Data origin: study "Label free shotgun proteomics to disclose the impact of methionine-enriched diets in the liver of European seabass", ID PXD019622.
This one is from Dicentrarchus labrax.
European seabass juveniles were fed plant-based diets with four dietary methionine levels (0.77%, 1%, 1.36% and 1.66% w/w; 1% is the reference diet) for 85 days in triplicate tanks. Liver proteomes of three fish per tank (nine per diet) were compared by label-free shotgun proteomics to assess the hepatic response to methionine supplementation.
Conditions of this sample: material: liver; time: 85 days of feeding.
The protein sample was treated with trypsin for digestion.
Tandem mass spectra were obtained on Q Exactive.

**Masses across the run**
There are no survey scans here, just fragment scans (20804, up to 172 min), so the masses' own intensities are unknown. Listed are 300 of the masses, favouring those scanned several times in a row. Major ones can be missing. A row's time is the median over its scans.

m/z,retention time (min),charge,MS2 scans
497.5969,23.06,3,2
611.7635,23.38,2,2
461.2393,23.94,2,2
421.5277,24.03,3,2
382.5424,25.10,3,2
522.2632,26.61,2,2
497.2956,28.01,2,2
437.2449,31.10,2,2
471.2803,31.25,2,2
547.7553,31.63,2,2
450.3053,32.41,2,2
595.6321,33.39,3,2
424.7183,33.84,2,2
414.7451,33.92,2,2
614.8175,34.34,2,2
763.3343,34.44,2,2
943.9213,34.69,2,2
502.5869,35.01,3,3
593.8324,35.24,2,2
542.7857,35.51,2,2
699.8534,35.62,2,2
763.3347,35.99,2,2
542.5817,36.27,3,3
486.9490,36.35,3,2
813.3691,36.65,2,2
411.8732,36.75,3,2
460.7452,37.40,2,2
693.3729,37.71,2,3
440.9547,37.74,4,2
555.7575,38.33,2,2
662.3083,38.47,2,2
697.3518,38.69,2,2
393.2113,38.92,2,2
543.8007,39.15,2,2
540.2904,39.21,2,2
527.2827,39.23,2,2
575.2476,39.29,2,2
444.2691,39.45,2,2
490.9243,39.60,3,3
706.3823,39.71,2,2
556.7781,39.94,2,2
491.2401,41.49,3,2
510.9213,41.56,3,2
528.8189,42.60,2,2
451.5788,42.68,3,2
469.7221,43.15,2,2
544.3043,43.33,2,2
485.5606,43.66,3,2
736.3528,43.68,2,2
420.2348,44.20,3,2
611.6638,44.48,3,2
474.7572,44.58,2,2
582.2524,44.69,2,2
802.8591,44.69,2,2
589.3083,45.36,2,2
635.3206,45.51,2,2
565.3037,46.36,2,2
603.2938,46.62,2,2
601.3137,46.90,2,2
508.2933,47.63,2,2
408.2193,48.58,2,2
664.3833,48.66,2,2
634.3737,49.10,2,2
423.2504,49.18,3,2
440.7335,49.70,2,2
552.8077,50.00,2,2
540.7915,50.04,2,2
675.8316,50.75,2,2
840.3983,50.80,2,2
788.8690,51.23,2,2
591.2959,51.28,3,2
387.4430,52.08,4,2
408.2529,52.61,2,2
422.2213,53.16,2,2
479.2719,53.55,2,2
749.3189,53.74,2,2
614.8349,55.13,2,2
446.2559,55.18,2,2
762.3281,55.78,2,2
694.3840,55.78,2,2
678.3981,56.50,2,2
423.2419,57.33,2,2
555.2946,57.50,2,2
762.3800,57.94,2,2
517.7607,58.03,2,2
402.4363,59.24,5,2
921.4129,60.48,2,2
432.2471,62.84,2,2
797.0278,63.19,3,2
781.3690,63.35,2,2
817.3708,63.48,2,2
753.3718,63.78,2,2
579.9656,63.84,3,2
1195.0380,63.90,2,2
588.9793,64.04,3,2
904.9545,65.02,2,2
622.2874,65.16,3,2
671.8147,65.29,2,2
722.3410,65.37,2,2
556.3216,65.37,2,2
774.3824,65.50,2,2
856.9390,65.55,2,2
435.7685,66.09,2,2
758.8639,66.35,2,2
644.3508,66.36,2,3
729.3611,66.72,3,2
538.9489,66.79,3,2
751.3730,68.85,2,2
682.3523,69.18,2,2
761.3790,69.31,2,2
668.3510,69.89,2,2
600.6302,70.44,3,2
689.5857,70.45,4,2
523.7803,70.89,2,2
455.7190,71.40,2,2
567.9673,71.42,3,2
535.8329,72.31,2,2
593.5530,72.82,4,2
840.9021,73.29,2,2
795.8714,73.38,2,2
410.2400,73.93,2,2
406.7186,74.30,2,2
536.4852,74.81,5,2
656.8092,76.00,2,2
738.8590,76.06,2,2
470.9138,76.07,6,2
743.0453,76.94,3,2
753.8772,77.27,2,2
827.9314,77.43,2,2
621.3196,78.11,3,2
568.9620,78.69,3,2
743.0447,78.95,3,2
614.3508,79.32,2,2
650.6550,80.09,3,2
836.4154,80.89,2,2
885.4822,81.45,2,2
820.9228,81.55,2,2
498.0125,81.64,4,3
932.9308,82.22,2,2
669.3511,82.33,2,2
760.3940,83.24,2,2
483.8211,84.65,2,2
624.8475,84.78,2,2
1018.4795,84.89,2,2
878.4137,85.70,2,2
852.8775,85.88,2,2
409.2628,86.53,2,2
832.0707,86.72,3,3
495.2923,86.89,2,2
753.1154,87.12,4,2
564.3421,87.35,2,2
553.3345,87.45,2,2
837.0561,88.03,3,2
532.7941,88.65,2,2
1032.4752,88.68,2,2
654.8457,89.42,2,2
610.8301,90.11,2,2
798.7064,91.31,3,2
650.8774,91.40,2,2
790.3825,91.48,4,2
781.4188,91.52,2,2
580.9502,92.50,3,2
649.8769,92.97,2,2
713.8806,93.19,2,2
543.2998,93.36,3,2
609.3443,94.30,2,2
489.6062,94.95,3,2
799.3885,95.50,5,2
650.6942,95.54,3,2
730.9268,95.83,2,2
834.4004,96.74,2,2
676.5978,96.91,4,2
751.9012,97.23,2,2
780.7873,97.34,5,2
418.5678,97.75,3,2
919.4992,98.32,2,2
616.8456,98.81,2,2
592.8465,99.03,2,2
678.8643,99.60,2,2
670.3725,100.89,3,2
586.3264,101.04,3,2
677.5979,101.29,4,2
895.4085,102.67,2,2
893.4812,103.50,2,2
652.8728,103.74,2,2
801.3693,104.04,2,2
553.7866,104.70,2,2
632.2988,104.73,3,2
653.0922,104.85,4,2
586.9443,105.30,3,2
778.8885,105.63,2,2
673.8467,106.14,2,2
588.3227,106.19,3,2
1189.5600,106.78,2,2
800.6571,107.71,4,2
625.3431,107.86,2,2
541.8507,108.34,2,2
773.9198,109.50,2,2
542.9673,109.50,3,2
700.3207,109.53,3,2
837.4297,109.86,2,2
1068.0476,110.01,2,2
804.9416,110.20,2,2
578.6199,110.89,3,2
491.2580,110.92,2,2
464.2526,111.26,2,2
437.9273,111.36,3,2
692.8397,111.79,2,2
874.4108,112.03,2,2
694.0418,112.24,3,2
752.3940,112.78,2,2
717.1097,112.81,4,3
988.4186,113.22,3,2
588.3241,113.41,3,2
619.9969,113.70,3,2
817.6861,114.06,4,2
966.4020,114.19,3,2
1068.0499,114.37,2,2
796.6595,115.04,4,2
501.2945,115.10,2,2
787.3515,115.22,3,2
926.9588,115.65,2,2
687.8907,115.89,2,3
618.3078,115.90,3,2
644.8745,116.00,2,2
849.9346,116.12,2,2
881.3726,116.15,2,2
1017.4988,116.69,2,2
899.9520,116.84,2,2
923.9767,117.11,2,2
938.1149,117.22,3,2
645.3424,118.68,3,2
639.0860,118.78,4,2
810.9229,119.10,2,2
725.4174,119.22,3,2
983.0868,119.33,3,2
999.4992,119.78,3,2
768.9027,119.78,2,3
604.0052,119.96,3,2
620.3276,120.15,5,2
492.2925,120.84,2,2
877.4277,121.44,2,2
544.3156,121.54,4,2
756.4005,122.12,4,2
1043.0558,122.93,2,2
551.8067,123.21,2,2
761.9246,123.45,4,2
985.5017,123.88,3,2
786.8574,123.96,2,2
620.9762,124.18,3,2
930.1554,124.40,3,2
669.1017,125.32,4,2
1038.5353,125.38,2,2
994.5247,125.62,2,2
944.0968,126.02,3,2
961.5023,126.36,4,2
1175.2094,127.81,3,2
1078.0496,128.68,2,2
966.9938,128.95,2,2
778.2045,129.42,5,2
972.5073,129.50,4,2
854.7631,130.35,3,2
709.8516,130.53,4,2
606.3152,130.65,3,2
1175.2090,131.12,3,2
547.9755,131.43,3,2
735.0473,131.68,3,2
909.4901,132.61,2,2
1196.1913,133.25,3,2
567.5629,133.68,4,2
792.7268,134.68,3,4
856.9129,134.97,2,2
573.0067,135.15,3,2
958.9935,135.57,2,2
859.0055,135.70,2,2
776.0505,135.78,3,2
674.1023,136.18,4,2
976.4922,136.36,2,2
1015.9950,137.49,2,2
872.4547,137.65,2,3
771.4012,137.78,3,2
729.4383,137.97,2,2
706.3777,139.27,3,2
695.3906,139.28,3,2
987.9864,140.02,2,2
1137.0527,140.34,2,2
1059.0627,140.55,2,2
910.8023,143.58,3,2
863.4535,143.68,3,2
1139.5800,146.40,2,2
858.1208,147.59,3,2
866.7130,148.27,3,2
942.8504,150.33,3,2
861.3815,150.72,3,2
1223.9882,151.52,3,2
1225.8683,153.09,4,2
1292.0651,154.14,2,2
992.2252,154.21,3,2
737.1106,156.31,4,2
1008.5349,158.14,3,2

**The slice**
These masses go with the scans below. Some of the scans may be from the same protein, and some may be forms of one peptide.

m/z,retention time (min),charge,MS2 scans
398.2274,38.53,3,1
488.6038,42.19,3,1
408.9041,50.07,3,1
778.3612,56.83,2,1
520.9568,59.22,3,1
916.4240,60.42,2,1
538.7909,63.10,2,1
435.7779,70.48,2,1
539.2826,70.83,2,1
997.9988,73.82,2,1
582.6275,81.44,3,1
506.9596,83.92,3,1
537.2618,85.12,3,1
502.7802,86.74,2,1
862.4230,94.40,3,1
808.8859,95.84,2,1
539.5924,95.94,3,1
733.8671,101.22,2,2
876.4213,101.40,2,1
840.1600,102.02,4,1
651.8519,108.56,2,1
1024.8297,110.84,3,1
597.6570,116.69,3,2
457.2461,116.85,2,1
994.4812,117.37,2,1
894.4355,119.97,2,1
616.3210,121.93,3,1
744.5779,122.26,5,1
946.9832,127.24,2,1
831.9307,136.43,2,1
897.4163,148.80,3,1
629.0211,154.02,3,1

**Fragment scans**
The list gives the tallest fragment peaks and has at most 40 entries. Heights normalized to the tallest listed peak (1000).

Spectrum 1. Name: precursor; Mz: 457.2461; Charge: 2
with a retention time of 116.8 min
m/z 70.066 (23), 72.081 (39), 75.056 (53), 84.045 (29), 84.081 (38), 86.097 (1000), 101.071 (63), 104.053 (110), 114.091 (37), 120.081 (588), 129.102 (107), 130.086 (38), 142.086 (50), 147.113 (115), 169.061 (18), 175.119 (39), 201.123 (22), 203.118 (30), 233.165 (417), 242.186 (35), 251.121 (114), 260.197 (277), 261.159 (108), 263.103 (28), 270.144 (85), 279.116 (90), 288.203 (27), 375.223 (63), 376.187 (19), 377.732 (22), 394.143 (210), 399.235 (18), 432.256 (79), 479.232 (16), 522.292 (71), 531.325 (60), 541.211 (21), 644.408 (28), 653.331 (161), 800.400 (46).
Top candidate: IFSPHANK
Reliability: 0.25
Alternative assignments: LDRPGNNK, probability 0.15
More than one sequence is compatible with the scan.
Peak labels for the leading candidate: 70.066 imm P | 84.081 imm K-NH3 | 86.097 imm L/I | 120.081 imm F | 129.102 y(1)-H2O | 130.086 y(1)-NH3 | 147.113 y(1) | 233.165 a(2) | 261.159 b(2) | 653.331 b(6) | 800.400 y(7)

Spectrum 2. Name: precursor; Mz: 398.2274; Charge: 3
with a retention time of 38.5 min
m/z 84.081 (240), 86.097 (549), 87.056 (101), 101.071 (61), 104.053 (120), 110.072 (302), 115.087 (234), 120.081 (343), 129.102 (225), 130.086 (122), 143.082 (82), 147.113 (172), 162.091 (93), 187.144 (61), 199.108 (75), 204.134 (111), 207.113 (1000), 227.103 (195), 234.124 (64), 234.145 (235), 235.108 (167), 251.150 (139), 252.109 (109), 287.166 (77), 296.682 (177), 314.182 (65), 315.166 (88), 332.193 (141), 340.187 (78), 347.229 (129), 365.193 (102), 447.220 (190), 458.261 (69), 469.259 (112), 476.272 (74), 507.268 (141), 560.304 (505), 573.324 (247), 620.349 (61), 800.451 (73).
Top candidate: AALHNLPEISK
Reliability: 0.99
Peak labels: 84.081 imm K-NH3 | 86.097 imm L/I | 87.056 imm N | 110.072 imm H | 115.087 a(2) | 129.102 y(1)-H2O | 130.086 y(1)-NH3 | 143.082 b(2) | 147.113 y(1) | 234.145 y(2) | 287.166 y(5)²⁺ | 340.187 int. LPE | 347.229 y(3) | 365.193 int. LHN | 458.261 y(4)-H2O | 469.259 y(8)²⁺ | 476.272 y(4) | 507.268 b(5) | 573.324 y(5) | 620.349 b(6) | 800.451 y(7)

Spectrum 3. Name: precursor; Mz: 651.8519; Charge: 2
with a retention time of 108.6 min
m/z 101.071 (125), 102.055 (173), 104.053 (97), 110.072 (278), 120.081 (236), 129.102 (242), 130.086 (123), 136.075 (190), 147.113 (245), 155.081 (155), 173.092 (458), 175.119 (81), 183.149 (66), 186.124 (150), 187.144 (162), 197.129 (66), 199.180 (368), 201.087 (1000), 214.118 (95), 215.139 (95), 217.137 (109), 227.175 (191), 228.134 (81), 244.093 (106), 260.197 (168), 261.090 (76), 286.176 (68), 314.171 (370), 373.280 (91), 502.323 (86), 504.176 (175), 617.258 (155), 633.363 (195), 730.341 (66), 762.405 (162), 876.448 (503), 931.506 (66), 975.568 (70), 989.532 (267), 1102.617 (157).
Top candidate: AELLNEMEILK
Reliability: 0.99
Peak labels: 102.055 imm E | 104.053 imm M | 129.102 y(1)-H2O | 130.086 y(1)-NH3 | 147.113 y(1) | 173.092 a(2) | 199.180 int. LL-CO | 201.087 b(2) | 227.175 int. LL | 228.134 int. LN | 244.093 int. NE | 260.197 y(2) | 261.090 int. EM | 286.176 a(3) | 314.171 b(3) | 373.280 y(3) | 502.323 y(4) | 504.176 int. NEME | 633.363 y(5) | 762.405 y(6) | 876.448 y(7) | 989.532 y(8) | 1102.617 y(9)

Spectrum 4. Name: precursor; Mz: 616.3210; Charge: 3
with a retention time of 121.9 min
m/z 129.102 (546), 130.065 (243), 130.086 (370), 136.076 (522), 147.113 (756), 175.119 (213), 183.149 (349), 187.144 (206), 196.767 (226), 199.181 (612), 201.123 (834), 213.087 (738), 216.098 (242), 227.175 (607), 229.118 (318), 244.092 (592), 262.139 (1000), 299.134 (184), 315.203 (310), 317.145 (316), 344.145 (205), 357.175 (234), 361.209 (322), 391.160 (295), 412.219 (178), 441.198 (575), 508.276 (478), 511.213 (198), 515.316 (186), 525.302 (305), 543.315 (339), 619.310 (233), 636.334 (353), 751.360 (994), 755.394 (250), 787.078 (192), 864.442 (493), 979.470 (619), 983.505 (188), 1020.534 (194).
Top candidate: LLSQTPDIDLDQFVDK
Reliability: 0.99
Peak labels: 129.102 y(1)-H2O | 130.086 y(1)-NH3 | 147.113 y(1) | 199.181 a(2) | 201.123 int. LS | 213.087 int. PD | 216.098 int. SQ | 227.175 b(2) | 229.118 int. DI | 244.092 int. DQ | 262.139 y(2) | 299.134 int. SQT-H2O | 317.145 int. SQT | 344.145 int. DID | 357.175 int. LDQ | 361.209 y(3) | 391.160 int. DQF | 441.198 int. PDID | 508.276 y(4) | 515.316 a(5) | 525.302 b(5)-H2O | 543.315 b(5) | 619.310 y(5)-NH3 | 636.334 y(5) | 751.360 y(6) | 755.394 b(7) | 864.442 y(7) | 979.470 y(8) | 983.505 b(9)

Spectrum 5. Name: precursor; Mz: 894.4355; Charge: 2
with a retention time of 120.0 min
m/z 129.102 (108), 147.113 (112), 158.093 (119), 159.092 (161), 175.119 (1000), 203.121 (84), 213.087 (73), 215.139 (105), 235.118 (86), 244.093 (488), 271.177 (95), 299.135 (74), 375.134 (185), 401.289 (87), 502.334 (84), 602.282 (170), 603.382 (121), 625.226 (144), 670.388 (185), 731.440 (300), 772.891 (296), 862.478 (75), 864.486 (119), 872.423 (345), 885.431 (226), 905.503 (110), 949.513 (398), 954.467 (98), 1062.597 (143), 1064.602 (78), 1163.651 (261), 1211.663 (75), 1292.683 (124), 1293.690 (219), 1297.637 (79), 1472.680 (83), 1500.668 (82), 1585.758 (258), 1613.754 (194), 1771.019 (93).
Top candidate: unassigned

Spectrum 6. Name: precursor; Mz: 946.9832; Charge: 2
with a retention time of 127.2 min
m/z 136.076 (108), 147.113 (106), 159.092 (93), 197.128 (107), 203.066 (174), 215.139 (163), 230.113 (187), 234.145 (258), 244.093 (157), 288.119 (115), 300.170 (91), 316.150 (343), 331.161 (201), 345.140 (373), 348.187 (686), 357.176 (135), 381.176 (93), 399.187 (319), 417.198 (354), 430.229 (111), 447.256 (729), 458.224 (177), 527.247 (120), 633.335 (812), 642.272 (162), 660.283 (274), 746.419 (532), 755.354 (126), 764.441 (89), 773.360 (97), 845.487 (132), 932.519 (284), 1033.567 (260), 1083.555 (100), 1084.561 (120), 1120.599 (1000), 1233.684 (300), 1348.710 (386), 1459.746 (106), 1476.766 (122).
Top candidate: SDLTQDISTSVLWVNSK
Reliability: 0.99
Peak labels: 147.113 y(1) | 159.092 imm W | 197.128 int. LT-H2O | 203.066 b(2) | 215.139 int. LT | 230.113 int. TQ | 234.145 y(2) | 244.093 int. QD | 300.170 int. LW | 316.150 b(3) | 331.161 y(3)-NH3 | 345.140 int. TQD | 348.187 y(3) | 357.176 int. QDI | 399.187 b(4)-H2O | 417.198 b(4) | 430.229 y(4)-NH3 | 447.256 y(4) | 458.224 int. DLTQ | 527.247 b(5)-H2O | 633.335 y(5) | 642.272 b(6)-H2O | 660.283 b(6) | 746.419 y(6) | 755.354 b(7)-H2O | 773.360 b(7) | 845.487 y(7) | 932.519 y(8) | 1033.567 y(9) | 1120.599 y(10) | 1233.684 y(11) | 1348.710 y(12) | 1459.746 y(13)-NH3 | 1476.766 y(13)

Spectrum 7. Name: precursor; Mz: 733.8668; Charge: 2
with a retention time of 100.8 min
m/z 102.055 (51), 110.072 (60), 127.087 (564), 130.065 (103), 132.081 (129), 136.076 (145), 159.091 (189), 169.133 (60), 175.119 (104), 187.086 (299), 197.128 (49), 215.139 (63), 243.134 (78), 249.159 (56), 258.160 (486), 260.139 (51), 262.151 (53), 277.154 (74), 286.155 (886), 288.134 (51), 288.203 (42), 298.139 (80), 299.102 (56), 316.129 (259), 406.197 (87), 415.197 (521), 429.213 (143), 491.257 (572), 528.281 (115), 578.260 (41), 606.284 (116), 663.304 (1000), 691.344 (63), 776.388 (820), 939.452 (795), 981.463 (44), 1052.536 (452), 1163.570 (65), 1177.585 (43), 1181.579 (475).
Top candidate: VWELYIGDTQSR
Reliability: 0.99
Peak labels: 102.055 imm E | 136.076 imm Y | 159.091 imm W | 175.119 y(1) | 215.139 int. EL-CO | 243.134 int. EL | 249.159 int. LY-CO | 258.160 a(2) | 262.151 y(2) | 277.154 int. LY | 286.155 b(2) | 288.134 int. WE-CO | 316.129 int. WE | 406.197 int. ELY | 415.197 b(3) | 429.213 int. WEL | 491.257 y(4) | 528.281 b(4) | 606.284 y(5) | 663.304 y(6) | 691.344 b(5) | 776.388 y(7) | 939.452 y(8) | 1052.536 y(9) | 1163.570 y(10)-H2O | 1181.579 y(10)

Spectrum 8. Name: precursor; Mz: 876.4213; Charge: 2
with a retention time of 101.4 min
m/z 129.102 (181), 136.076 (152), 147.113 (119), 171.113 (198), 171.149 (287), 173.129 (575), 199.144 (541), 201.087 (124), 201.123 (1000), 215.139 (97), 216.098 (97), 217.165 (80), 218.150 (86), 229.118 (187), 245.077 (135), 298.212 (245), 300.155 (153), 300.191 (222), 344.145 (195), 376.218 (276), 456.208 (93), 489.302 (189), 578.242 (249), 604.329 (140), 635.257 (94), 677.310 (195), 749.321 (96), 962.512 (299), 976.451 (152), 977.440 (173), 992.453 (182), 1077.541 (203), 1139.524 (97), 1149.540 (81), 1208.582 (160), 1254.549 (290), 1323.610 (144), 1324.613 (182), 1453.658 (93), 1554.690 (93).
Top candidate: SLVEDMDSGTLDISAAK
Reliability: 0.99
Peak labels: 129.102 y(1)-H2O | 147.113 y(1) | 173.129 a(2) | 201.123 b(2) | 215.139 int. TL | 218.150 y(2) | 229.118 int. VE | 245.077 int. ED | 300.191 b(3) | 344.145 int. VED | 376.218 y(4) | 489.302 y(5) | 604.329 y(6) | 962.512 y(10) | 1077.541 y(11) | 1208.582 y(12) | 1323.610 y(13) | 1324.613 y(13) 13C

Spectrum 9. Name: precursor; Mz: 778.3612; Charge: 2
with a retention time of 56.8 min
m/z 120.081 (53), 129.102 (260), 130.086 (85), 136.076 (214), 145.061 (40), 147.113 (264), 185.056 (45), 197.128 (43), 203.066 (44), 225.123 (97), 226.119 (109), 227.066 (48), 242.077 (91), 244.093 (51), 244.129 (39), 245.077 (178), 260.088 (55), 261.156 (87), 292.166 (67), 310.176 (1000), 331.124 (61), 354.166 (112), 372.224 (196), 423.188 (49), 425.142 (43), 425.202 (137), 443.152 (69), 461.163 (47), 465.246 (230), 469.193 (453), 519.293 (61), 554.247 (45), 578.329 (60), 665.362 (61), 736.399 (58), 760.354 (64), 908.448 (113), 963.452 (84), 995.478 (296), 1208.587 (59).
Top candidate: DSGSGGVSGDASIGFNK with an M+1 precursor
Reliability: 0.90
Peak labels: 120.081 imm F | 129.102 y(1)-H2O | 130.086 y(1)-NH3 | 147.113 y(1) | 185.056 b(2)-H2O | 203.066 b(2) | 242.077 b(3)-H2O | 244.093 int. GDA | 244.129 y(2)-NH3 | 260.088 b(3) | 261.156 y(2) | 331.124 int. SGDA | 443.152 b(6)-H2O | 461.163 b(6) | 465.246 y(4) | 578.329 y(5) | 665.362 y(6) | 736.399 y(7) | 908.448 y(9) | 995.478 y(10) | 1208.587 y(13)

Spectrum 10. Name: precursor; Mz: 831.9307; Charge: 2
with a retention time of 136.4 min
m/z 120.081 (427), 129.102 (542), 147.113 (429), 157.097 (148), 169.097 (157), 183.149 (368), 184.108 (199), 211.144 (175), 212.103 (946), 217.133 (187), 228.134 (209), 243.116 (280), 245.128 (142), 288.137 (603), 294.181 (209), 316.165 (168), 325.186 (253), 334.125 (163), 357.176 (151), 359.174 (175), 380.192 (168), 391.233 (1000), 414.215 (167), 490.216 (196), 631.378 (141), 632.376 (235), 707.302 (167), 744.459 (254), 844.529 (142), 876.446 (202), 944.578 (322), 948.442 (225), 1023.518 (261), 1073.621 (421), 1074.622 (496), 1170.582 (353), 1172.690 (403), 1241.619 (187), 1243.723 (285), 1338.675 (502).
Top candidate: IPNPAFFEDLQPFK
Reliability: 0.99
Peak labels: 120.081 imm F | 129.102 y(1)-H2O | 147.113 y(1) | 183.149 a(2) | 211.144 b(2) | 294.181 y(2) | 316.165 int. PAF | 325.186 b(3) | 357.176 int. DLQ | 380.192 int. PNPA | 391.233 y(3) | 632.376 y(5) | 707.302 int. PAFFED | 876.446 y(7) | 1023.518 y(8) | 1170.582 y(9) | 1241.619 y(10) | 1338.675 y(11)
Probable second peptide in the scan: GVMMAVETVINELKK, 2+, precursor 831.45. Ions: 157.097 b(2) | 288.137 b(3) | 490.216 b(5) | 631.378 y(5) | 744.459 y(6) | 944.578 y(8) | 1073.621 y(9) | 1172.690 y(10) | 1243.723 y(11)

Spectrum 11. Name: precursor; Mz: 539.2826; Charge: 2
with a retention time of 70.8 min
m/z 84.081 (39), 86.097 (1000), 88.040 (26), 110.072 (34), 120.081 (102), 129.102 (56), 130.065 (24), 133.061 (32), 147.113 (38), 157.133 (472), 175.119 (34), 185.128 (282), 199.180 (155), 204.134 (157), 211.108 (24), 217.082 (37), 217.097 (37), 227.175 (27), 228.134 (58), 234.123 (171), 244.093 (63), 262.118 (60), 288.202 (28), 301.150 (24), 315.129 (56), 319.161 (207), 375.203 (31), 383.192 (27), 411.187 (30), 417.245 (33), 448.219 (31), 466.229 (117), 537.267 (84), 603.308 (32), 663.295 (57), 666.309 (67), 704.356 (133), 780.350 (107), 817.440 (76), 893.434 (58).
Top candidate: ALLNEAFN[Deamidated]GK
Reliability: 0.99
Peak labels: 84.081 imm K-NH3 | 86.097 imm L/I | 120.081 imm F | 129.102 y(1)-H2O | 147.113 y(1) | 157.133 a(2) | 185.128 b(2) | 199.180 int. LL-CO | 204.134 y(2) | 227.175 int. LL | 228.134 int. LN | 244.093 int. NE | 301.150 y(3)-H2O | 315.129 int. NEA | 319.161 y(3) | 448.219 y(4)-H2O | 466.229 y(4) | 537.267 y(5) | 666.309 y(6) | 780.350 y(7) | 893.434 y(8)

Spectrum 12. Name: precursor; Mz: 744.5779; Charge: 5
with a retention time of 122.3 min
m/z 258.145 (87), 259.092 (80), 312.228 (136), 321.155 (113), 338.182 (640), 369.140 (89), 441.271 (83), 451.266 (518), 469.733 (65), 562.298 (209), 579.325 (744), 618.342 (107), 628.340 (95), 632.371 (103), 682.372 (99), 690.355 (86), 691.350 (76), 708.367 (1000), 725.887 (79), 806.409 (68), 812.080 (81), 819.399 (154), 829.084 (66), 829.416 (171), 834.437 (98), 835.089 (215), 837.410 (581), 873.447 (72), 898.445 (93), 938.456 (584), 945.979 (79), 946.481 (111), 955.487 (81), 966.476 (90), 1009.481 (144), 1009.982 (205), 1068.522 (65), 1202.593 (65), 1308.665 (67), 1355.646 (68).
Top candidate: VIVEKPFGHDLQSSEELSTHLSSLFTEEQIYR
Reliability: 0.90
Peak labels: 258.145 int. EK | 259.092 int. EE | 312.228 b(3) | 321.155 y(2)-NH3 | 338.182 y(2) | 441.271 b(4) | 451.266 y(3) | 469.733 y(7)²⁺ | 562.298 y(4)-NH3 | 579.325 y(4) | 618.342 b(11)²⁺ | 682.372 b(12)²⁺ | 690.355 y(5)-H2O | 708.367 y(5) | 725.887 b(13)²⁺ | 812.080 b(22)³⁺ | 819.399 y(6)-H2O | 837.410 y(6) | 898.445 b(16)²⁺ | 938.456 y(7) | 945.979 b(17)-H2O²⁺ | 946.481 b(17)-NH3²⁺ | 1308.665 b(24)-H2O²⁺ | 1355.646 y(11)-NH3

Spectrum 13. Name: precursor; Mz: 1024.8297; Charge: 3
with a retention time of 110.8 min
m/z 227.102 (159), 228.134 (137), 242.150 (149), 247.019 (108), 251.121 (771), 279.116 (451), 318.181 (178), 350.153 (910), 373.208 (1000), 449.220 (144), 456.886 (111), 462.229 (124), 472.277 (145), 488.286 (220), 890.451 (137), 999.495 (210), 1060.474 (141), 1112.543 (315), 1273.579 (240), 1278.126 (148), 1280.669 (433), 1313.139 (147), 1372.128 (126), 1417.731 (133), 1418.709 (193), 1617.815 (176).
Top candidate: MFAVAESLGGYESLAEHPAIMTHASVPEK
Reliability: 0.90
Peak labels: 227.102 int. PE | 228.134 int. LGG | 242.150 int. AVA | 251.121 a(2) | 279.116 b(2) | 318.181 int. FAV | 350.153 b(3) | 373.208 y(3) | 449.220 b(4) | 472.277 y(4) | 999.495 y(9) | 1112.543 y(21)²⁺ | 1280.669 y(12) | 1417.731 y(13) | 1617.815 y(15)

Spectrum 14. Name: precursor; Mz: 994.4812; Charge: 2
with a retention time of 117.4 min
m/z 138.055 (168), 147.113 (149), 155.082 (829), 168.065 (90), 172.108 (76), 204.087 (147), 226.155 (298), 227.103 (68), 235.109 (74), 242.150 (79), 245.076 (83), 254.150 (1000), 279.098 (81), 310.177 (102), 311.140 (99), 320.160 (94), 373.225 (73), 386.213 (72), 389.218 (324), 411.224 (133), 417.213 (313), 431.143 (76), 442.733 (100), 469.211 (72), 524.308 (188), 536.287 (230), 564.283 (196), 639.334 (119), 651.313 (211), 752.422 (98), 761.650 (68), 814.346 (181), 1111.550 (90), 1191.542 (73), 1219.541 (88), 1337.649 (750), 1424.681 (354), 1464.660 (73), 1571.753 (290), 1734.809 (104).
Top candidate: PGVYFSPEETELDLTYK
Reliability: 0.99
Peak labels: 147.113 y(1) | 155.082 b(2) | 226.155 a(3) | 227.103 int. PE | 235.109 int. FS | 254.150 b(3) | 310.177 y(2) | 311.140 int. YF | 320.160 int. GVY | 389.218 a(4) | 411.224 y(3) | 417.213 b(4) | 524.308 y(4) | 536.287 a(5) | 564.283 b(5) | 639.334 y(5) | 651.313 b(6) | 752.422 y(6) | 1111.550 y(9) | 1337.649 y(11) | 1424.681 y(12) | 1464.660 b(13) | 1571.753 y(13) | 1734.809 y(14)

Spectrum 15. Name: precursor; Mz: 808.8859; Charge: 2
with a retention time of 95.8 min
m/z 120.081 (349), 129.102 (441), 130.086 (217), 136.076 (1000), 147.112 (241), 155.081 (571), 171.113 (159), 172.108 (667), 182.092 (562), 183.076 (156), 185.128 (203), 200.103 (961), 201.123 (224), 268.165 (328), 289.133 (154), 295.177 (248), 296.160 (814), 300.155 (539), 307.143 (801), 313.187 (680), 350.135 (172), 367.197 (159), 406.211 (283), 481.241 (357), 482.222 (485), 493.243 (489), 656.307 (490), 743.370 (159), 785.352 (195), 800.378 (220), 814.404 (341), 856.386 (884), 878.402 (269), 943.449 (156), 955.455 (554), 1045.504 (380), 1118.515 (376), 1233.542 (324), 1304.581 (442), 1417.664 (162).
Top candidate: QAIADYVAEYSVC[Carbamidomethyl]K
Reliability: 0.99
Peak labels: 129.102 y(1)-H2O | 130.086 y(1)-NH3 | 136.076 imm Y | 147.112 y(1) | 171.113 int. VA | 172.108 a(2) | 182.092 b(2)-H2O | 183.076 b(2)-NH3 | 185.128 int. AI | 200.103 b(2) | 289.133 y(2)-H2O | 295.177 b(3)-H2O | 296.160 b(3)-NH3 | 300.155 int. IAD | 307.143 y(2) | 313.187 b(3) | 350.135 int. ADY | 367.197 b(4)-NH3 | 406.211 y(3) | 481.241 b(5)-H2O | 482.222 b(5)-NH3 | 493.243 y(4) | 656.307 y(5) | 743.370 b(7)-H2O | 785.352 y(6) | 800.378 precursor-NH3²⁺ | 814.404 b(8)-H2O | 856.386 y(7) | 943.449 b(9)-H2O | 955.455 y(8) | 1118.515 y(9) | 1233.542 y(10) | 1304.581 y(11) | 1417.664 y(12)

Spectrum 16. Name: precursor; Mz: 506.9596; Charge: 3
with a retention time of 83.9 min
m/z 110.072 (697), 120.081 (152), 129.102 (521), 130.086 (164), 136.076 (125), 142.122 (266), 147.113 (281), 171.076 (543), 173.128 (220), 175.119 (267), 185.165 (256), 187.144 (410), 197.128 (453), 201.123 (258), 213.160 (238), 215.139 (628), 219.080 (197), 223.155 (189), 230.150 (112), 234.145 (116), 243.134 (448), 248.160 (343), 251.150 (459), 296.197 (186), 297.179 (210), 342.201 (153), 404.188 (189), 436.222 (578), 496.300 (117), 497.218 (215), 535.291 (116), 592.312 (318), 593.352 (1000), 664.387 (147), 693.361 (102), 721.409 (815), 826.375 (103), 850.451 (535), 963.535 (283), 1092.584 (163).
Top candidate: ITVLELEGAPAHLR
Reliability: 0.99
Peak labels: 110.072 imm H | 173.128 int. TV-CO | 175.119 y(1) | 185.165 int. VL-CO | 187.144 a(2) | 197.128 b(2)-H2O | 201.123 int. TV | 213.160 int. VL | 215.139 b(2) | 223.155 int. HL-CO | 243.134 int. LE | 251.150 int. HL | 296.197 b(3)-H2O | 297.179 y(5)²⁺ | 342.201 int. VLE | 496.300 y(4) | 593.352 y(5) | 664.387 y(6) | 721.409 y(7) | 850.451 y(8) | 963.535 y(9) | 1092.584 y(10)

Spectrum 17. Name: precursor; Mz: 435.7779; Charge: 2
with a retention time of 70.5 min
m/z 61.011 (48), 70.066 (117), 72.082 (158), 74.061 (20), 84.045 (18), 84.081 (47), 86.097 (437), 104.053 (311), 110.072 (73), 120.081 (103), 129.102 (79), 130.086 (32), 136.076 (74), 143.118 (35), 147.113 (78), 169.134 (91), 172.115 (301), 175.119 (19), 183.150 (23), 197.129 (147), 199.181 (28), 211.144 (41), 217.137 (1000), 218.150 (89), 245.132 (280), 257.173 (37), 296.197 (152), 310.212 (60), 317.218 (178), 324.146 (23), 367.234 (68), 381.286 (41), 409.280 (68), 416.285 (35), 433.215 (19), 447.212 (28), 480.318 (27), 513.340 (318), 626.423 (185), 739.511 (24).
Top candidate: MILPVVAK
Reliability: 0.99
Peak labels: 70.066 imm P | 72.082 imm V | 84.081 imm K-NH3 | 86.097 imm L/I | 104.053 imm M | 129.102 y(1)-H2O | 130.086 y(1)-NH3 | 147.113 y(1) | 169.134 int. PV-CO | 183.150 int. LP-CO | 197.129 int. PV | 211.144 int. LP | 217.137 a(2) | 218.150 y(2) | 245.132 b(2) | 257.173 y(5)²⁺ | 296.197 int. PVV | 310.212 int. LPV | 317.218 y(3) | 367.234 int. PVVA | 409.280 int. LPVV | 416.285 y(4) | 513.340 y(5) | 626.423 y(6) | 739.511 y(7)

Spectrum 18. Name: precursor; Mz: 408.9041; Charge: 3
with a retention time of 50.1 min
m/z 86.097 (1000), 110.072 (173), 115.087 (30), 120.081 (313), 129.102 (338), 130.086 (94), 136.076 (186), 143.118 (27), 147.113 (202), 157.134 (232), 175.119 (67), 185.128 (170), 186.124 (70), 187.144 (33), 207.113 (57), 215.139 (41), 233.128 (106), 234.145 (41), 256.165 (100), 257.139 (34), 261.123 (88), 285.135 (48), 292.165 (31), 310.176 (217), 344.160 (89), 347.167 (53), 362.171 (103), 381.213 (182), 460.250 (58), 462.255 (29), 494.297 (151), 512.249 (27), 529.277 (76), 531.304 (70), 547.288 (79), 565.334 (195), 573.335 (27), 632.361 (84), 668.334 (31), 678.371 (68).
Top candidate: GKPYTIALAYK
Reliability: 0.99
Peak labels: 86.097 imm L/I | 129.102 y(1)-H2O | 130.086 y(1)-NH3 | 136.076 imm Y | 147.113 y(1) | 157.134 int. IA-CO | 185.128 int. IA | 186.124 b(2) | 187.144 int. TI-CO | 215.139 int. TI | 233.128 int. PY-CO | 256.165 int. ALA | 261.123 int. PY | 292.165 y(2)-H2O | 310.176 y(2) | 344.160 int. PYT-H2O | 362.171 int. PYT | 381.213 y(3) | 494.297 y(4) | 529.277 b(5)-H2O | 547.288 b(5) | 565.334 y(5)

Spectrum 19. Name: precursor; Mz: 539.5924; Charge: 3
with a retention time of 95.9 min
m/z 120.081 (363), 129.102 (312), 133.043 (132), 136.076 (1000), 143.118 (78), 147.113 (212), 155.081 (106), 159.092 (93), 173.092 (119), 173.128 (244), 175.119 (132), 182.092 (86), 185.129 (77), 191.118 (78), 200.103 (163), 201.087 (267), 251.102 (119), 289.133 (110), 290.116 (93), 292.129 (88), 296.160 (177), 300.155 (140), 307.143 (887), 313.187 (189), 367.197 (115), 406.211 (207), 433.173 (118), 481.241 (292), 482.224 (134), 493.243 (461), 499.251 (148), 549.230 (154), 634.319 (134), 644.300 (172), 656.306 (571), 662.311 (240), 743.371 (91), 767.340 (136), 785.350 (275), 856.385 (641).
Same neutral mass as scan 15, at another charge and at about the same time. The peaks in common include scan 15's b(3), y(1), y(2), y(3), y(4), y(5), y(6) and y(7).
Top candidate: QAIADYVAEYSVC[Carbamidomethyl]K
Reliability: 0.99
Peak labels: 129.102 y(1)-H2O | 133.043 imm C(cam) | 136.076 imm Y | 147.113 y(1) | 173.092 int. AE-CO | 182.092 b(2)-H2O | 185.129 int. AI | 200.103 b(2) | 201.087 int. AE | 251.102 int. YS | 289.133 y(2)-H2O | 290.116 y(2)-NH3 | 296.160 b(3)-NH3 | 300.155 int. IAD | 307.143 y(2) | 313.187 b(3) | 367.197 b(4)-NH3 | 406.211 y(3) | 481.241 b(5)-H2O | 482.224 b(5)-NH3 | 493.243 y(4) | 499.251 b(5) | 634.319 a(6) | 644.300 b(6)-H2O | 656.306 y(5) | 662.311 b(6) | 743.371 b(7)-H2O | 767.340 y(6)-H2O | 785.350 y(6) | 856.385 y(7)

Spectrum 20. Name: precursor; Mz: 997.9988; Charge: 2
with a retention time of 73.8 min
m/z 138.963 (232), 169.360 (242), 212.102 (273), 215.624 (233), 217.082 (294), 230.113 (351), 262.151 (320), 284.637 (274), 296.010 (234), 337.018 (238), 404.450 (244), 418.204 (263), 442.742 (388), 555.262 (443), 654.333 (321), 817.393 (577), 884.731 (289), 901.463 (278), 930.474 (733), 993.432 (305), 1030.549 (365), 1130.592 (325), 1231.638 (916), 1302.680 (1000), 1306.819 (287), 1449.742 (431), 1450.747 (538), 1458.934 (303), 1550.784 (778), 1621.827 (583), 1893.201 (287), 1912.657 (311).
Top candidate: GSTQATFATTVLYVHNER
Reliability: 0.99
Peak labels: 212.102 int. TQ-H2O | 230.113 int. TQ | 418.204 y(3) | 555.262 y(4) | 654.333 y(5) | 817.393 y(6) | 930.474 y(7) | 1130.592 y(9) | 1231.638 y(10) | 1302.680 y(11) | 1449.742 y(12) | 1450.747 y(12) 13C | 1550.784 y(13) | 1621.827 y(14)

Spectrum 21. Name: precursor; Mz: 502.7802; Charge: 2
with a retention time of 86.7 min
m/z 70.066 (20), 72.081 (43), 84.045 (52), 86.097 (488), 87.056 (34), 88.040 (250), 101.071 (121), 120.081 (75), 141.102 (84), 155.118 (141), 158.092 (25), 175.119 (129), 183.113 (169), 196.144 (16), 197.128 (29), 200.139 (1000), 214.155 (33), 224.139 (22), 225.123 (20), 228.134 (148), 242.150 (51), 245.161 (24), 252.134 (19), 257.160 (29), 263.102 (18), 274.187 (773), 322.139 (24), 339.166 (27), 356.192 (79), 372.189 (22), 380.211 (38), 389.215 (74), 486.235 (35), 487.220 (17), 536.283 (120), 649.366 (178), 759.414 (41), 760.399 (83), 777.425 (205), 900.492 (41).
Top candidate: NIQLFDVR
Reliability: 0.99
Peak labels: 72.081 imm V | 84.045 imm Q-NH3 | 86.097 imm L/I | 87.056 a(1) | 88.040 imm D | 101.071 imm Q | 120.081 imm F | 158.092 y(1)-NH3 | 175.119 y(1) | 200.139 a(2) | 214.155 int. IQ-CO | 228.134 b(2) | 242.150 int. IQ | 257.160 y(2)-NH3 | 263.102 int. FD | 274.187 y(2) | 339.166 b(3)-NH3 | 356.192 b(3) | 372.189 y(3)-NH3 | 380.211 y(6)-H2O²⁺ | 389.215 y(3) | 536.283 y(4) | 649.366 y(5) | 759.414 y(6)-H2O | 760.399 y(6)-NH3 | 777.425 y(6)

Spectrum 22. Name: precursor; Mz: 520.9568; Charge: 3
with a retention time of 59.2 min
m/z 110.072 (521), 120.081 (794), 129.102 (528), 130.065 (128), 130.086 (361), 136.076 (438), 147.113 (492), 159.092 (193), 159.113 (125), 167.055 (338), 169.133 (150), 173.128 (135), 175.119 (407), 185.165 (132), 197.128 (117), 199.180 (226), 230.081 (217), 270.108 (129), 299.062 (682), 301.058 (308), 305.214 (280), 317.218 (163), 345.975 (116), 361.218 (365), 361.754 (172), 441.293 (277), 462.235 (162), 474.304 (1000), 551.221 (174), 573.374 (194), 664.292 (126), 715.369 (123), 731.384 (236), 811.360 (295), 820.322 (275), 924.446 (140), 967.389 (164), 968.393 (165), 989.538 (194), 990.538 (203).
Top candidate: RGVKPVIFSDWEK
Reliability: 0.99
Peak labels: 120.081 imm F | 129.102 y(1)-H2O | 130.086 y(1)-NH3 | 147.113 y(1) | 159.092 imm W | 441.293 b(4) | 462.235 y(3) | 664.292 y(5) | 811.360 y(6) | 924.446 y(7)
Probable second peptide in the scan: ESQSHPGDFVLSVR, 3+, precursor 519.93. Ions: 175.119 y(1) | 361.218 y(3) | 474.304 y(4) | 573.374 y(5) | 989.538 y(9)

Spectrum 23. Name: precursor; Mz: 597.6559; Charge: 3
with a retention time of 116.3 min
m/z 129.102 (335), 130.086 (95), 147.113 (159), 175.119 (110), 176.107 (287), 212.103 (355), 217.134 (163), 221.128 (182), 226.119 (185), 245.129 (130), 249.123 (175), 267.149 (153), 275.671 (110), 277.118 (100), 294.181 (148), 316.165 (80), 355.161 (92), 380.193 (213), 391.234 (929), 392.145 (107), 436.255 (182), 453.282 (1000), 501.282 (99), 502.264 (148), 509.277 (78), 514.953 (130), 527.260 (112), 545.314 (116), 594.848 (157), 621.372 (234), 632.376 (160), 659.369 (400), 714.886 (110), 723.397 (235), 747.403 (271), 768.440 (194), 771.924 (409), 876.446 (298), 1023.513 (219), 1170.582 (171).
Relative to scan 10, the neutral mass is about 128.10 Da heavier. Recurring here: scan 10's y(1), y(2), y(3), y(5), y(7), y(8) and y(9). Moved by the same mass: that scan's b(3) to 453.282 (b(4) here).
Top candidate: KIPNPAFFEDLQPFK
Reliability: 0.99
Peak labels: 129.102 y(1)-H2O | 130.086 y(1)-NH3 | 147.113 y(1) | 212.103 int. PN | 217.134 int. PF-CO | 226.119 int. QP | 245.129 int. PF | 249.123 int. FE-CO | 275.671 b(5)²⁺ | 277.118 int. FE | 294.181 y(2) | 316.165 int. PAF | 380.193 int. PNPA | 391.234 y(3) | 392.145 int. FED | 436.255 b(4)-NH3 | 453.282 b(4) | 501.282 y(4)-H2O | 502.264 y(4)-NH3 | 527.260 int. PNPAF | 621.372 b(6) | 632.376 y(5) | 747.403 y(6) | 768.440 b(7) | 876.446 y(7) | 1023.513 y(8) | 1170.582 y(9)

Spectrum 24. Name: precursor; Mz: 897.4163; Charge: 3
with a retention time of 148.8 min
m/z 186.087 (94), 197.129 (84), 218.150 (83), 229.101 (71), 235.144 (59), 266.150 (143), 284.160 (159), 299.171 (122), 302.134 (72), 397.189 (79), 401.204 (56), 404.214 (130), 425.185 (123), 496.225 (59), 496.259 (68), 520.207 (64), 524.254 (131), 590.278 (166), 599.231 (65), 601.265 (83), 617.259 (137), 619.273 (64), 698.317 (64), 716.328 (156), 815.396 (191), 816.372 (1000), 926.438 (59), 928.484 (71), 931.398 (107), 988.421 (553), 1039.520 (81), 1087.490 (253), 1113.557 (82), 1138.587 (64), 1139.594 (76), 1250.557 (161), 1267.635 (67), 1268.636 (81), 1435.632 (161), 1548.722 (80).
Top candidate: C[Pyro-carbamidomethyl]IAPVSMSDVVLGQYVGDPEGEGEAK
Reliability: 0.35
Peak labels: 186.087 int. GQ | 197.129 int. PV | 218.150 y(2) | 229.101 a(2) | 266.150 int. PVS-H2O | 284.160 int. PVS | 299.171 int. LGQ | 302.134 int. SDV | 397.189 a(4) | 401.204 int. SDVV | 404.214 y(4) | 425.185 b(4) | 496.259 a(5) | 524.254 b(5) | 590.278 y(6) | 599.231 int. PEGEGE | 617.259 int. PVSMSD | 815.396 y(16)-H2O²⁺ | 816.372 y(8) | 931.398 y(9) | 988.421 y(10) | 1087.490 y(11) | 1250.557 y(12) | 1435.632 y(14) | 1548.722 y(15)

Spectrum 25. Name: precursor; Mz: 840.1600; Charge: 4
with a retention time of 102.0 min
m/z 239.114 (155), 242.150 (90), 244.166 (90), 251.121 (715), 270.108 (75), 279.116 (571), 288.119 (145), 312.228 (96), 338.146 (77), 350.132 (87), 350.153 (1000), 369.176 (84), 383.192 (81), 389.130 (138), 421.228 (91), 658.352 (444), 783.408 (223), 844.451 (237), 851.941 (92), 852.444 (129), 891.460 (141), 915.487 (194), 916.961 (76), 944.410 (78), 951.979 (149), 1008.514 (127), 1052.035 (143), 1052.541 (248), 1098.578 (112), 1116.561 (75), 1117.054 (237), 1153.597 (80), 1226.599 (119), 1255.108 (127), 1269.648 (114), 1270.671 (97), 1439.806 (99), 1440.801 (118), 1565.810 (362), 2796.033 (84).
Relative to scan 13, the neutral mass is about 285.14 Da heavier. The peaks in common include scan 13's b(2) and b(3). Moved by the same mass, divided by the ion's charge: scan 13's y(3) to 658.352 (y(5) here), y(12) to 1565.810 (y(14) here), y(21)²⁺ to 1255.108 (y(23)²⁺ here).
Top candidate: MFAVAESLGGYESLAEHPAIMTHASVPEKER
Reliability: 0.99
Peak labels: 239.114 int. TH | 242.150 int. AVA | 251.121 a(2) | 270.108 int. AES-H2O | 279.116 b(2) | 288.119 int. AES | 338.146 int. AEH | 350.132 int. GYE | 350.153 b(3) | 658.352 y(5) | 783.408 y(14)²⁺ | 844.451 y(7) | 851.941 y(15)²⁺ | 852.444 y(15)²⁺ 13C | 915.487 y(8) | 951.979 y(17)²⁺ | 1008.514 y(18)²⁺ | 1052.035 y(19)²⁺ | 1052.541 y(9) | 1116.561 y(20)²⁺ | 1153.597 y(10) | 1226.599 y(22)²⁺ | 1255.108 y(23)²⁺ | 1565.810 y(14)

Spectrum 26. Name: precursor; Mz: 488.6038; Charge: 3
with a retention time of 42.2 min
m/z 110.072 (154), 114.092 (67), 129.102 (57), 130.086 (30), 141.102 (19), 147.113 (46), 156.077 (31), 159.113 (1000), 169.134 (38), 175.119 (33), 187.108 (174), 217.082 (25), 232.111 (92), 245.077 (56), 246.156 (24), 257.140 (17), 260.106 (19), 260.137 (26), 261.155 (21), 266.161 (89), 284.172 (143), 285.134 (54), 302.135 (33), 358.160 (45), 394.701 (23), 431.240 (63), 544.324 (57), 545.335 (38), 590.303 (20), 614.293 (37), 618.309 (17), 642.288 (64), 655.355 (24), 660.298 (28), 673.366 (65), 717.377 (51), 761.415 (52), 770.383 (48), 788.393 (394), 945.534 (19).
Top candidate: RKM[Oxidation]SALINAASTGK
Reliability: 0.90
Peak labels: 129.102 y(1)-H2O | 130.086 y(1)-NH3 | 147.113 y(1) | 187.108 y(2)-NH3 | 260.137 b(4)²⁺ | 590.303 b(5) | 761.415 y(8) | 945.534 y(10)

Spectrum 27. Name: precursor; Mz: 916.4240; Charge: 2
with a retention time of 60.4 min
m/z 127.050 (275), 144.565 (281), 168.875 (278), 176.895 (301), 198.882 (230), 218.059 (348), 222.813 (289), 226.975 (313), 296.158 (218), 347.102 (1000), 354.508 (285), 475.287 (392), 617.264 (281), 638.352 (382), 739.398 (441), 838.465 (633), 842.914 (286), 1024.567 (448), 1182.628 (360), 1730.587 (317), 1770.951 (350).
Top candidate: C[Carbamidomethyl]GETSDSASVVTYSQLK
Reliability: 0.99
Peak labels: 218.059 b(2) | 347.102 b(3) | 475.287 y(4) | 638.352 y(5) | 739.398 y(6) | 838.465 y(7) | 1024.567 y(9) | 1182.628 y(11)

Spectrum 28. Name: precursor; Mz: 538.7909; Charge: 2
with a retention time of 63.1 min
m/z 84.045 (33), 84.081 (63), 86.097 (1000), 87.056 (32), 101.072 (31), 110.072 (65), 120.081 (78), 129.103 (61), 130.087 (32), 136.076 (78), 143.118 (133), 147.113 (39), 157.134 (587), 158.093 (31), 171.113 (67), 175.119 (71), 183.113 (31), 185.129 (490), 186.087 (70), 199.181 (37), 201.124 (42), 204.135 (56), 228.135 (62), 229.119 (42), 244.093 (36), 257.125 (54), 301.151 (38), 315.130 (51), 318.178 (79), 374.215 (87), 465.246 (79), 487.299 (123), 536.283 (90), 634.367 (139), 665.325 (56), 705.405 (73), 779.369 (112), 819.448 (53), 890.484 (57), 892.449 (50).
Against scan 11, this peptide measures about 0.98 Da lighter. Recurring here: that scan's b(2), y(1) and y(2). Shifted by that mass: scan 11's y(3) to 318.178, y(4) to 465.246, y(5) to 536.283, y(6) to 665.325, y(7) to 779.369.
Top candidate: ALLNEAFNGK
Reliability: 0.99
Peak labels: 84.045 imm E-H2O | 84.081 imm K-NH3 | 86.097 imm L/I | 87.056 imm N | 120.081 imm F | 129.103 y(1)-H2O | 130.087 y(1)-NH3 | 147.113 y(1) | 157.134 a(2) | 185.129 b(2) | 204.135 y(2) | 228.135 int. LN | 244.093 int. NE | 301.151 y(3)-NH3 | 315.130 int. NEA | 318.178 y(3) | 465.246 y(4) | 536.283 y(5) | 665.325 y(6) | 779.369 y(7) | 892.449 y(8)

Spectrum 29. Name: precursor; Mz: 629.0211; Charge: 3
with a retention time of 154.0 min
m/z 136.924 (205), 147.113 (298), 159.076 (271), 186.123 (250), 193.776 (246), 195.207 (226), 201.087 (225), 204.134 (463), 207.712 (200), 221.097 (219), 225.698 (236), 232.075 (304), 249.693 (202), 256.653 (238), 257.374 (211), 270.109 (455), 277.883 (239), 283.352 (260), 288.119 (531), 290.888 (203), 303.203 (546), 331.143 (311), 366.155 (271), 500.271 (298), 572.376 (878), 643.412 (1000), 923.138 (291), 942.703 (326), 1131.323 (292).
Top candidate: GTEIVVC[Carbamidomethyl]AVEALAGLVVGK
Reliability: 0.90
Peak labels: 147.113 y(1) | 159.076 b(2) | 186.123 y(2)-H2O | 201.087 int. EA | 204.134 y(2) | 232.075 int. C[Carbamidomethyl]A | 270.109 b(3)-H2O | 288.119 b(3) | 303.203 y(3) | 331.143 int. VC[Carbamidomethyl]A | 500.271 b(5) | 572.376 y(6) | 643.412 y(7)

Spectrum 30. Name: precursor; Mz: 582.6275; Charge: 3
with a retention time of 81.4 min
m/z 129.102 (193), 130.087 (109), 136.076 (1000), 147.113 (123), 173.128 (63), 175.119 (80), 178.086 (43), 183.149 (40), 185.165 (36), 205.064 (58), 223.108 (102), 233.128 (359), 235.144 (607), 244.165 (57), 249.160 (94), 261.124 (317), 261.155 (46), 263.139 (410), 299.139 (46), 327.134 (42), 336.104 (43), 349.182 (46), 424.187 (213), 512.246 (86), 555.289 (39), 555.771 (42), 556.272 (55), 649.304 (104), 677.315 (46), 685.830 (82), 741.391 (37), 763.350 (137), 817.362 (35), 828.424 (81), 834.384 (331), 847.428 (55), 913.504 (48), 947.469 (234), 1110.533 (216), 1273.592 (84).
Top candidate: VYIPYYIANHYSSR
Reliability: 0.99
Peak labels: 136.076 imm Y | 175.119 y(1) | 233.128 int. PY-CO | 235.144 a(2) | 261.124 int. PY | 263.139 b(2) | 299.139 int. YY-CO | 327.134 int. YY | 349.182 y(3) | 424.187 int. PYY | 512.246 y(4) | 555.771 y(9)²⁺ | 556.272 y(9)²⁺ 13C | 649.304 y(5) | 677.315 y(11)-NH3²⁺ | 685.830 y(11)²⁺ | 763.350 y(6) | 817.362 y(7)-NH3 | 834.384 y(7) | 947.469 y(8) | 1110.533 y(9) | 1273.592 y(10)

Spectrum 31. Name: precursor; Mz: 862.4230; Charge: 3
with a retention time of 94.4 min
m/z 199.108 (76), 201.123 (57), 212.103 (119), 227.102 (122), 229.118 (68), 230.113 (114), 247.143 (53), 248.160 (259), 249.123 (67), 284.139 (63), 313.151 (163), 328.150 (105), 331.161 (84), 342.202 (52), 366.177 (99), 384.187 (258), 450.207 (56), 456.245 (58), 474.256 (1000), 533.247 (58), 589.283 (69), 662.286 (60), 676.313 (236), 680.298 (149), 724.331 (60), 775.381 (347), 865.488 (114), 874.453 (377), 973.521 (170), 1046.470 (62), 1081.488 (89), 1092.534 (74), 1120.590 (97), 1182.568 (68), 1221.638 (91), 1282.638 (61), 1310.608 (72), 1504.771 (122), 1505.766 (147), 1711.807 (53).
Top candidate: TAGTAPSGAHTEPWTFVVVSDPETK
Reliability: 0.99
Peak labels: 199.108 int. EP-CO | 212.103 b(3)-H2O | 227.102 int. EP | 229.118 y(4)-NH3²⁺ | 230.113 b(3) | 247.143 int. FV | 248.160 y(2) | 249.123 int. TF | 284.139 int. PW | 313.151 b(4)-H2O | 328.150 int. TEP | 331.161 b(4) | 384.187 b(5)-H2O | 450.207 int. PSGAH | 456.245 y(4)-H2O | 474.256 y(4) | 589.283 y(5) | 676.313 y(6) | 724.331 b(15)-H2O²⁺ | 775.381 y(7) | 874.453 y(8) | 973.521 y(9) | 1081.488 b(12) | 1092.534 y(20)²⁺ | 1120.590 y(10) | 1221.638 y(11) | 1504.771 y(13) | 1505.766 y(13) 13C | 1711.807 b(17)

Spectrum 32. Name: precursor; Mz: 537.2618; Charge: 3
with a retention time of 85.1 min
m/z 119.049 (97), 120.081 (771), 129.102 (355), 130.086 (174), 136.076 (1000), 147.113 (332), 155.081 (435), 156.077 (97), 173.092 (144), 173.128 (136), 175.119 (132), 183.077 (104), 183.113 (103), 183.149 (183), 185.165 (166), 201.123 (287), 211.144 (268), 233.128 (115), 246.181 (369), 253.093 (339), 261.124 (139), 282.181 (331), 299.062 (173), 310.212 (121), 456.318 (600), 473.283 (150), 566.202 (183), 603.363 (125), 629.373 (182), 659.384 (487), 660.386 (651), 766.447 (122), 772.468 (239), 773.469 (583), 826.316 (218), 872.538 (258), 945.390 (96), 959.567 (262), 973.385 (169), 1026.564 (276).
Top candidate: EAMDHPYFYPIVK
Reliability: 0.90
Peak labels: 120.081 imm F | 129.102 y(1)-H2O | 130.086 y(1)-NH3 | 136.076 imm Y | 147.113 y(1) | 173.092 a(2) | 183.077 b(2)-H2O | 183.149 int. PI-CO | 211.144 int. PI | 233.128 int. PY-CO | 246.181 y(2) | 253.093 int. DH | 261.124 int. PY | 310.212 int. PIV | 456.318 y(4) | 566.202 b(5)-H2O | 766.447 y(6) | 826.316 b(7)-H2O | 973.385 b(8)-H2O | 1026.564 y(8)

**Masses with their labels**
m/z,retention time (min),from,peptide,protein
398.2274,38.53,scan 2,AALHNLPEISK,gnmt
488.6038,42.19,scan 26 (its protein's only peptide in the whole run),RKM[Oxidation]SALINAASTGK,ccdc191 (rests on one peptide)
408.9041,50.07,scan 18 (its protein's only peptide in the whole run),GKPYTIALAYK,mthfs (rests on one peptide)
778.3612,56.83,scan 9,DSGSGGVSGDASIGFNK with an M+1 precursor,Complement component C9 (A0A8C4F532)
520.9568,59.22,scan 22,RGVKPVIFSDWEK,fdxr
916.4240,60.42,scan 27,C[Carbamidomethyl]GETSDSASVVTYSQLK,KAT
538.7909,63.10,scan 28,ALLNEAFNGK,gnmt
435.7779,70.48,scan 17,MILPVVAK,RPE-retinal G protein-coupled receptor (A0A8C4I909)
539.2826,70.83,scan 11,ALLNEAFN[Deamidated]GK,gnmt
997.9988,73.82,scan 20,GSTQATFATTVLYVHNER,Glucose-6-phosphate 1-dehydrogenase (A0A8C4NZR9)
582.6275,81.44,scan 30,VYIPYYIANHYSSR,Metalloendopeptidase (A0A8P4KKN1)
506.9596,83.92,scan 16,ITVLELEGAPAHLR,glb1l
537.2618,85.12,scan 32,EAMDHPYFYPIVK,non-specific serine/threonine protein kinase (A0A8P4GED5)
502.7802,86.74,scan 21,NIQLFDVR,KAT
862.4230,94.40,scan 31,TAGTAPSGAHTEPWTFVVVSDPETK,iyd
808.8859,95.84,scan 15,QAIADYVAEYSVC[Carbamidomethyl]K,Complement component C9 (A0A8C4F532)
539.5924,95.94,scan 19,QAIADYVAEYSVC[Carbamidomethyl]K,Complement component C9 (A0A8C4F532)
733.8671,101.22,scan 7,VWELYIGDTQSR,gnmt
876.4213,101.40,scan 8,SLVEDMDSGTLDISAAK,fdxr
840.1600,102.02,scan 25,MFAVAESLGGYESLAEHPAIMTHASVPEKER,cth
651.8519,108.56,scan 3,AELLNEMEILK,mapre1b
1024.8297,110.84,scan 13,MFAVAESLGGYESLAEHPAIMTHASVPEK,cth
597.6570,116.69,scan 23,KIPNPAFFEDLQPFK,canx
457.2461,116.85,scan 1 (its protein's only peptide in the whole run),IFSPHANK (only a guess),"nt5c3a, if the peptide is right (rests on one peptide)"
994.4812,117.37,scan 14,PGVYFSPEETELDLTYK,Glucose-6-phosphate 1-dehydrogenase (A0A8C4NZR9)
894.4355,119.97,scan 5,unassigned,-
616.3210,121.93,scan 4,LLSQTPDIDLDQFVDK,canx
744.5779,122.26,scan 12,VIVEKPFGHDLQSSEELSTHLSSLFTEEQIYR,Glucose-6-phosphate 1-dehydrogenase (A0A8C4NZR9)
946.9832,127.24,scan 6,SDLTQDISTSVLWVNSK,gnmt
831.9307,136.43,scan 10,IPNPAFFEDLQPFK,canx
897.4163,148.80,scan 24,C[Pyro-carbamidomethyl]IAPVSMSDVVLGQYVGDPEGEGEAK (only a guess),"Glucose-6-phosphate 1-dehydrogenase (A0A8C4NZR9), if the peptide is right"
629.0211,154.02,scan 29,GTEIVVC[Carbamidomethyl]AVEALAGLVVGK,ENOSF1

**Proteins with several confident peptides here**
- Scans 2, 6, 7, 11 and 28: 4 peptides of Glycine N-methyltransferase (gnmt, A0A8P4JUS2). These scans cover residues 39-50, 207-223, 238-248 and 263-272 of its 303 residues.
- Scans 4, 10 and 23: 3 peptides of Calnexin (canx, A0A8C4NQV1). These scans cover residues 188-203 and 422-436 of its 662 residues.
- Scans 8 and 22: 2 peptides of NADPH:adrenodoxin oxidoreductase, mitochondrial (fdxr, A0A8C4DV11). These scans cover residues 428-444 and 457-469 of its 497 residues.
- Scans 9, 15 and 19: 2 peptides of Complement component C9 (A0A8C4F532). These scans cover residues 310-326 and 548-561 of its 654 residues.
- Scans 12, 14 and 20: 3 peptides of Glucose-6-phosphate 1-dehydrogenase (A0A8C4NZR9). These scans cover residues 194-225, 358-375 and 436-452 of its 542 residues. Scan 24 may belong here too.
- Scans 13 and 25: 2 peptides of Cystathionine gamma-lyase (cth, A0A8P4GIV2). These scans cover residues 341-371 of its 409 residues.
- Scans 21 and 27: 2 peptides of Thiosulfate sulfurtransferase KAT (KAT, E6ZIT9). These scans cover residues 39-55 and 62-69 of its 158 residues.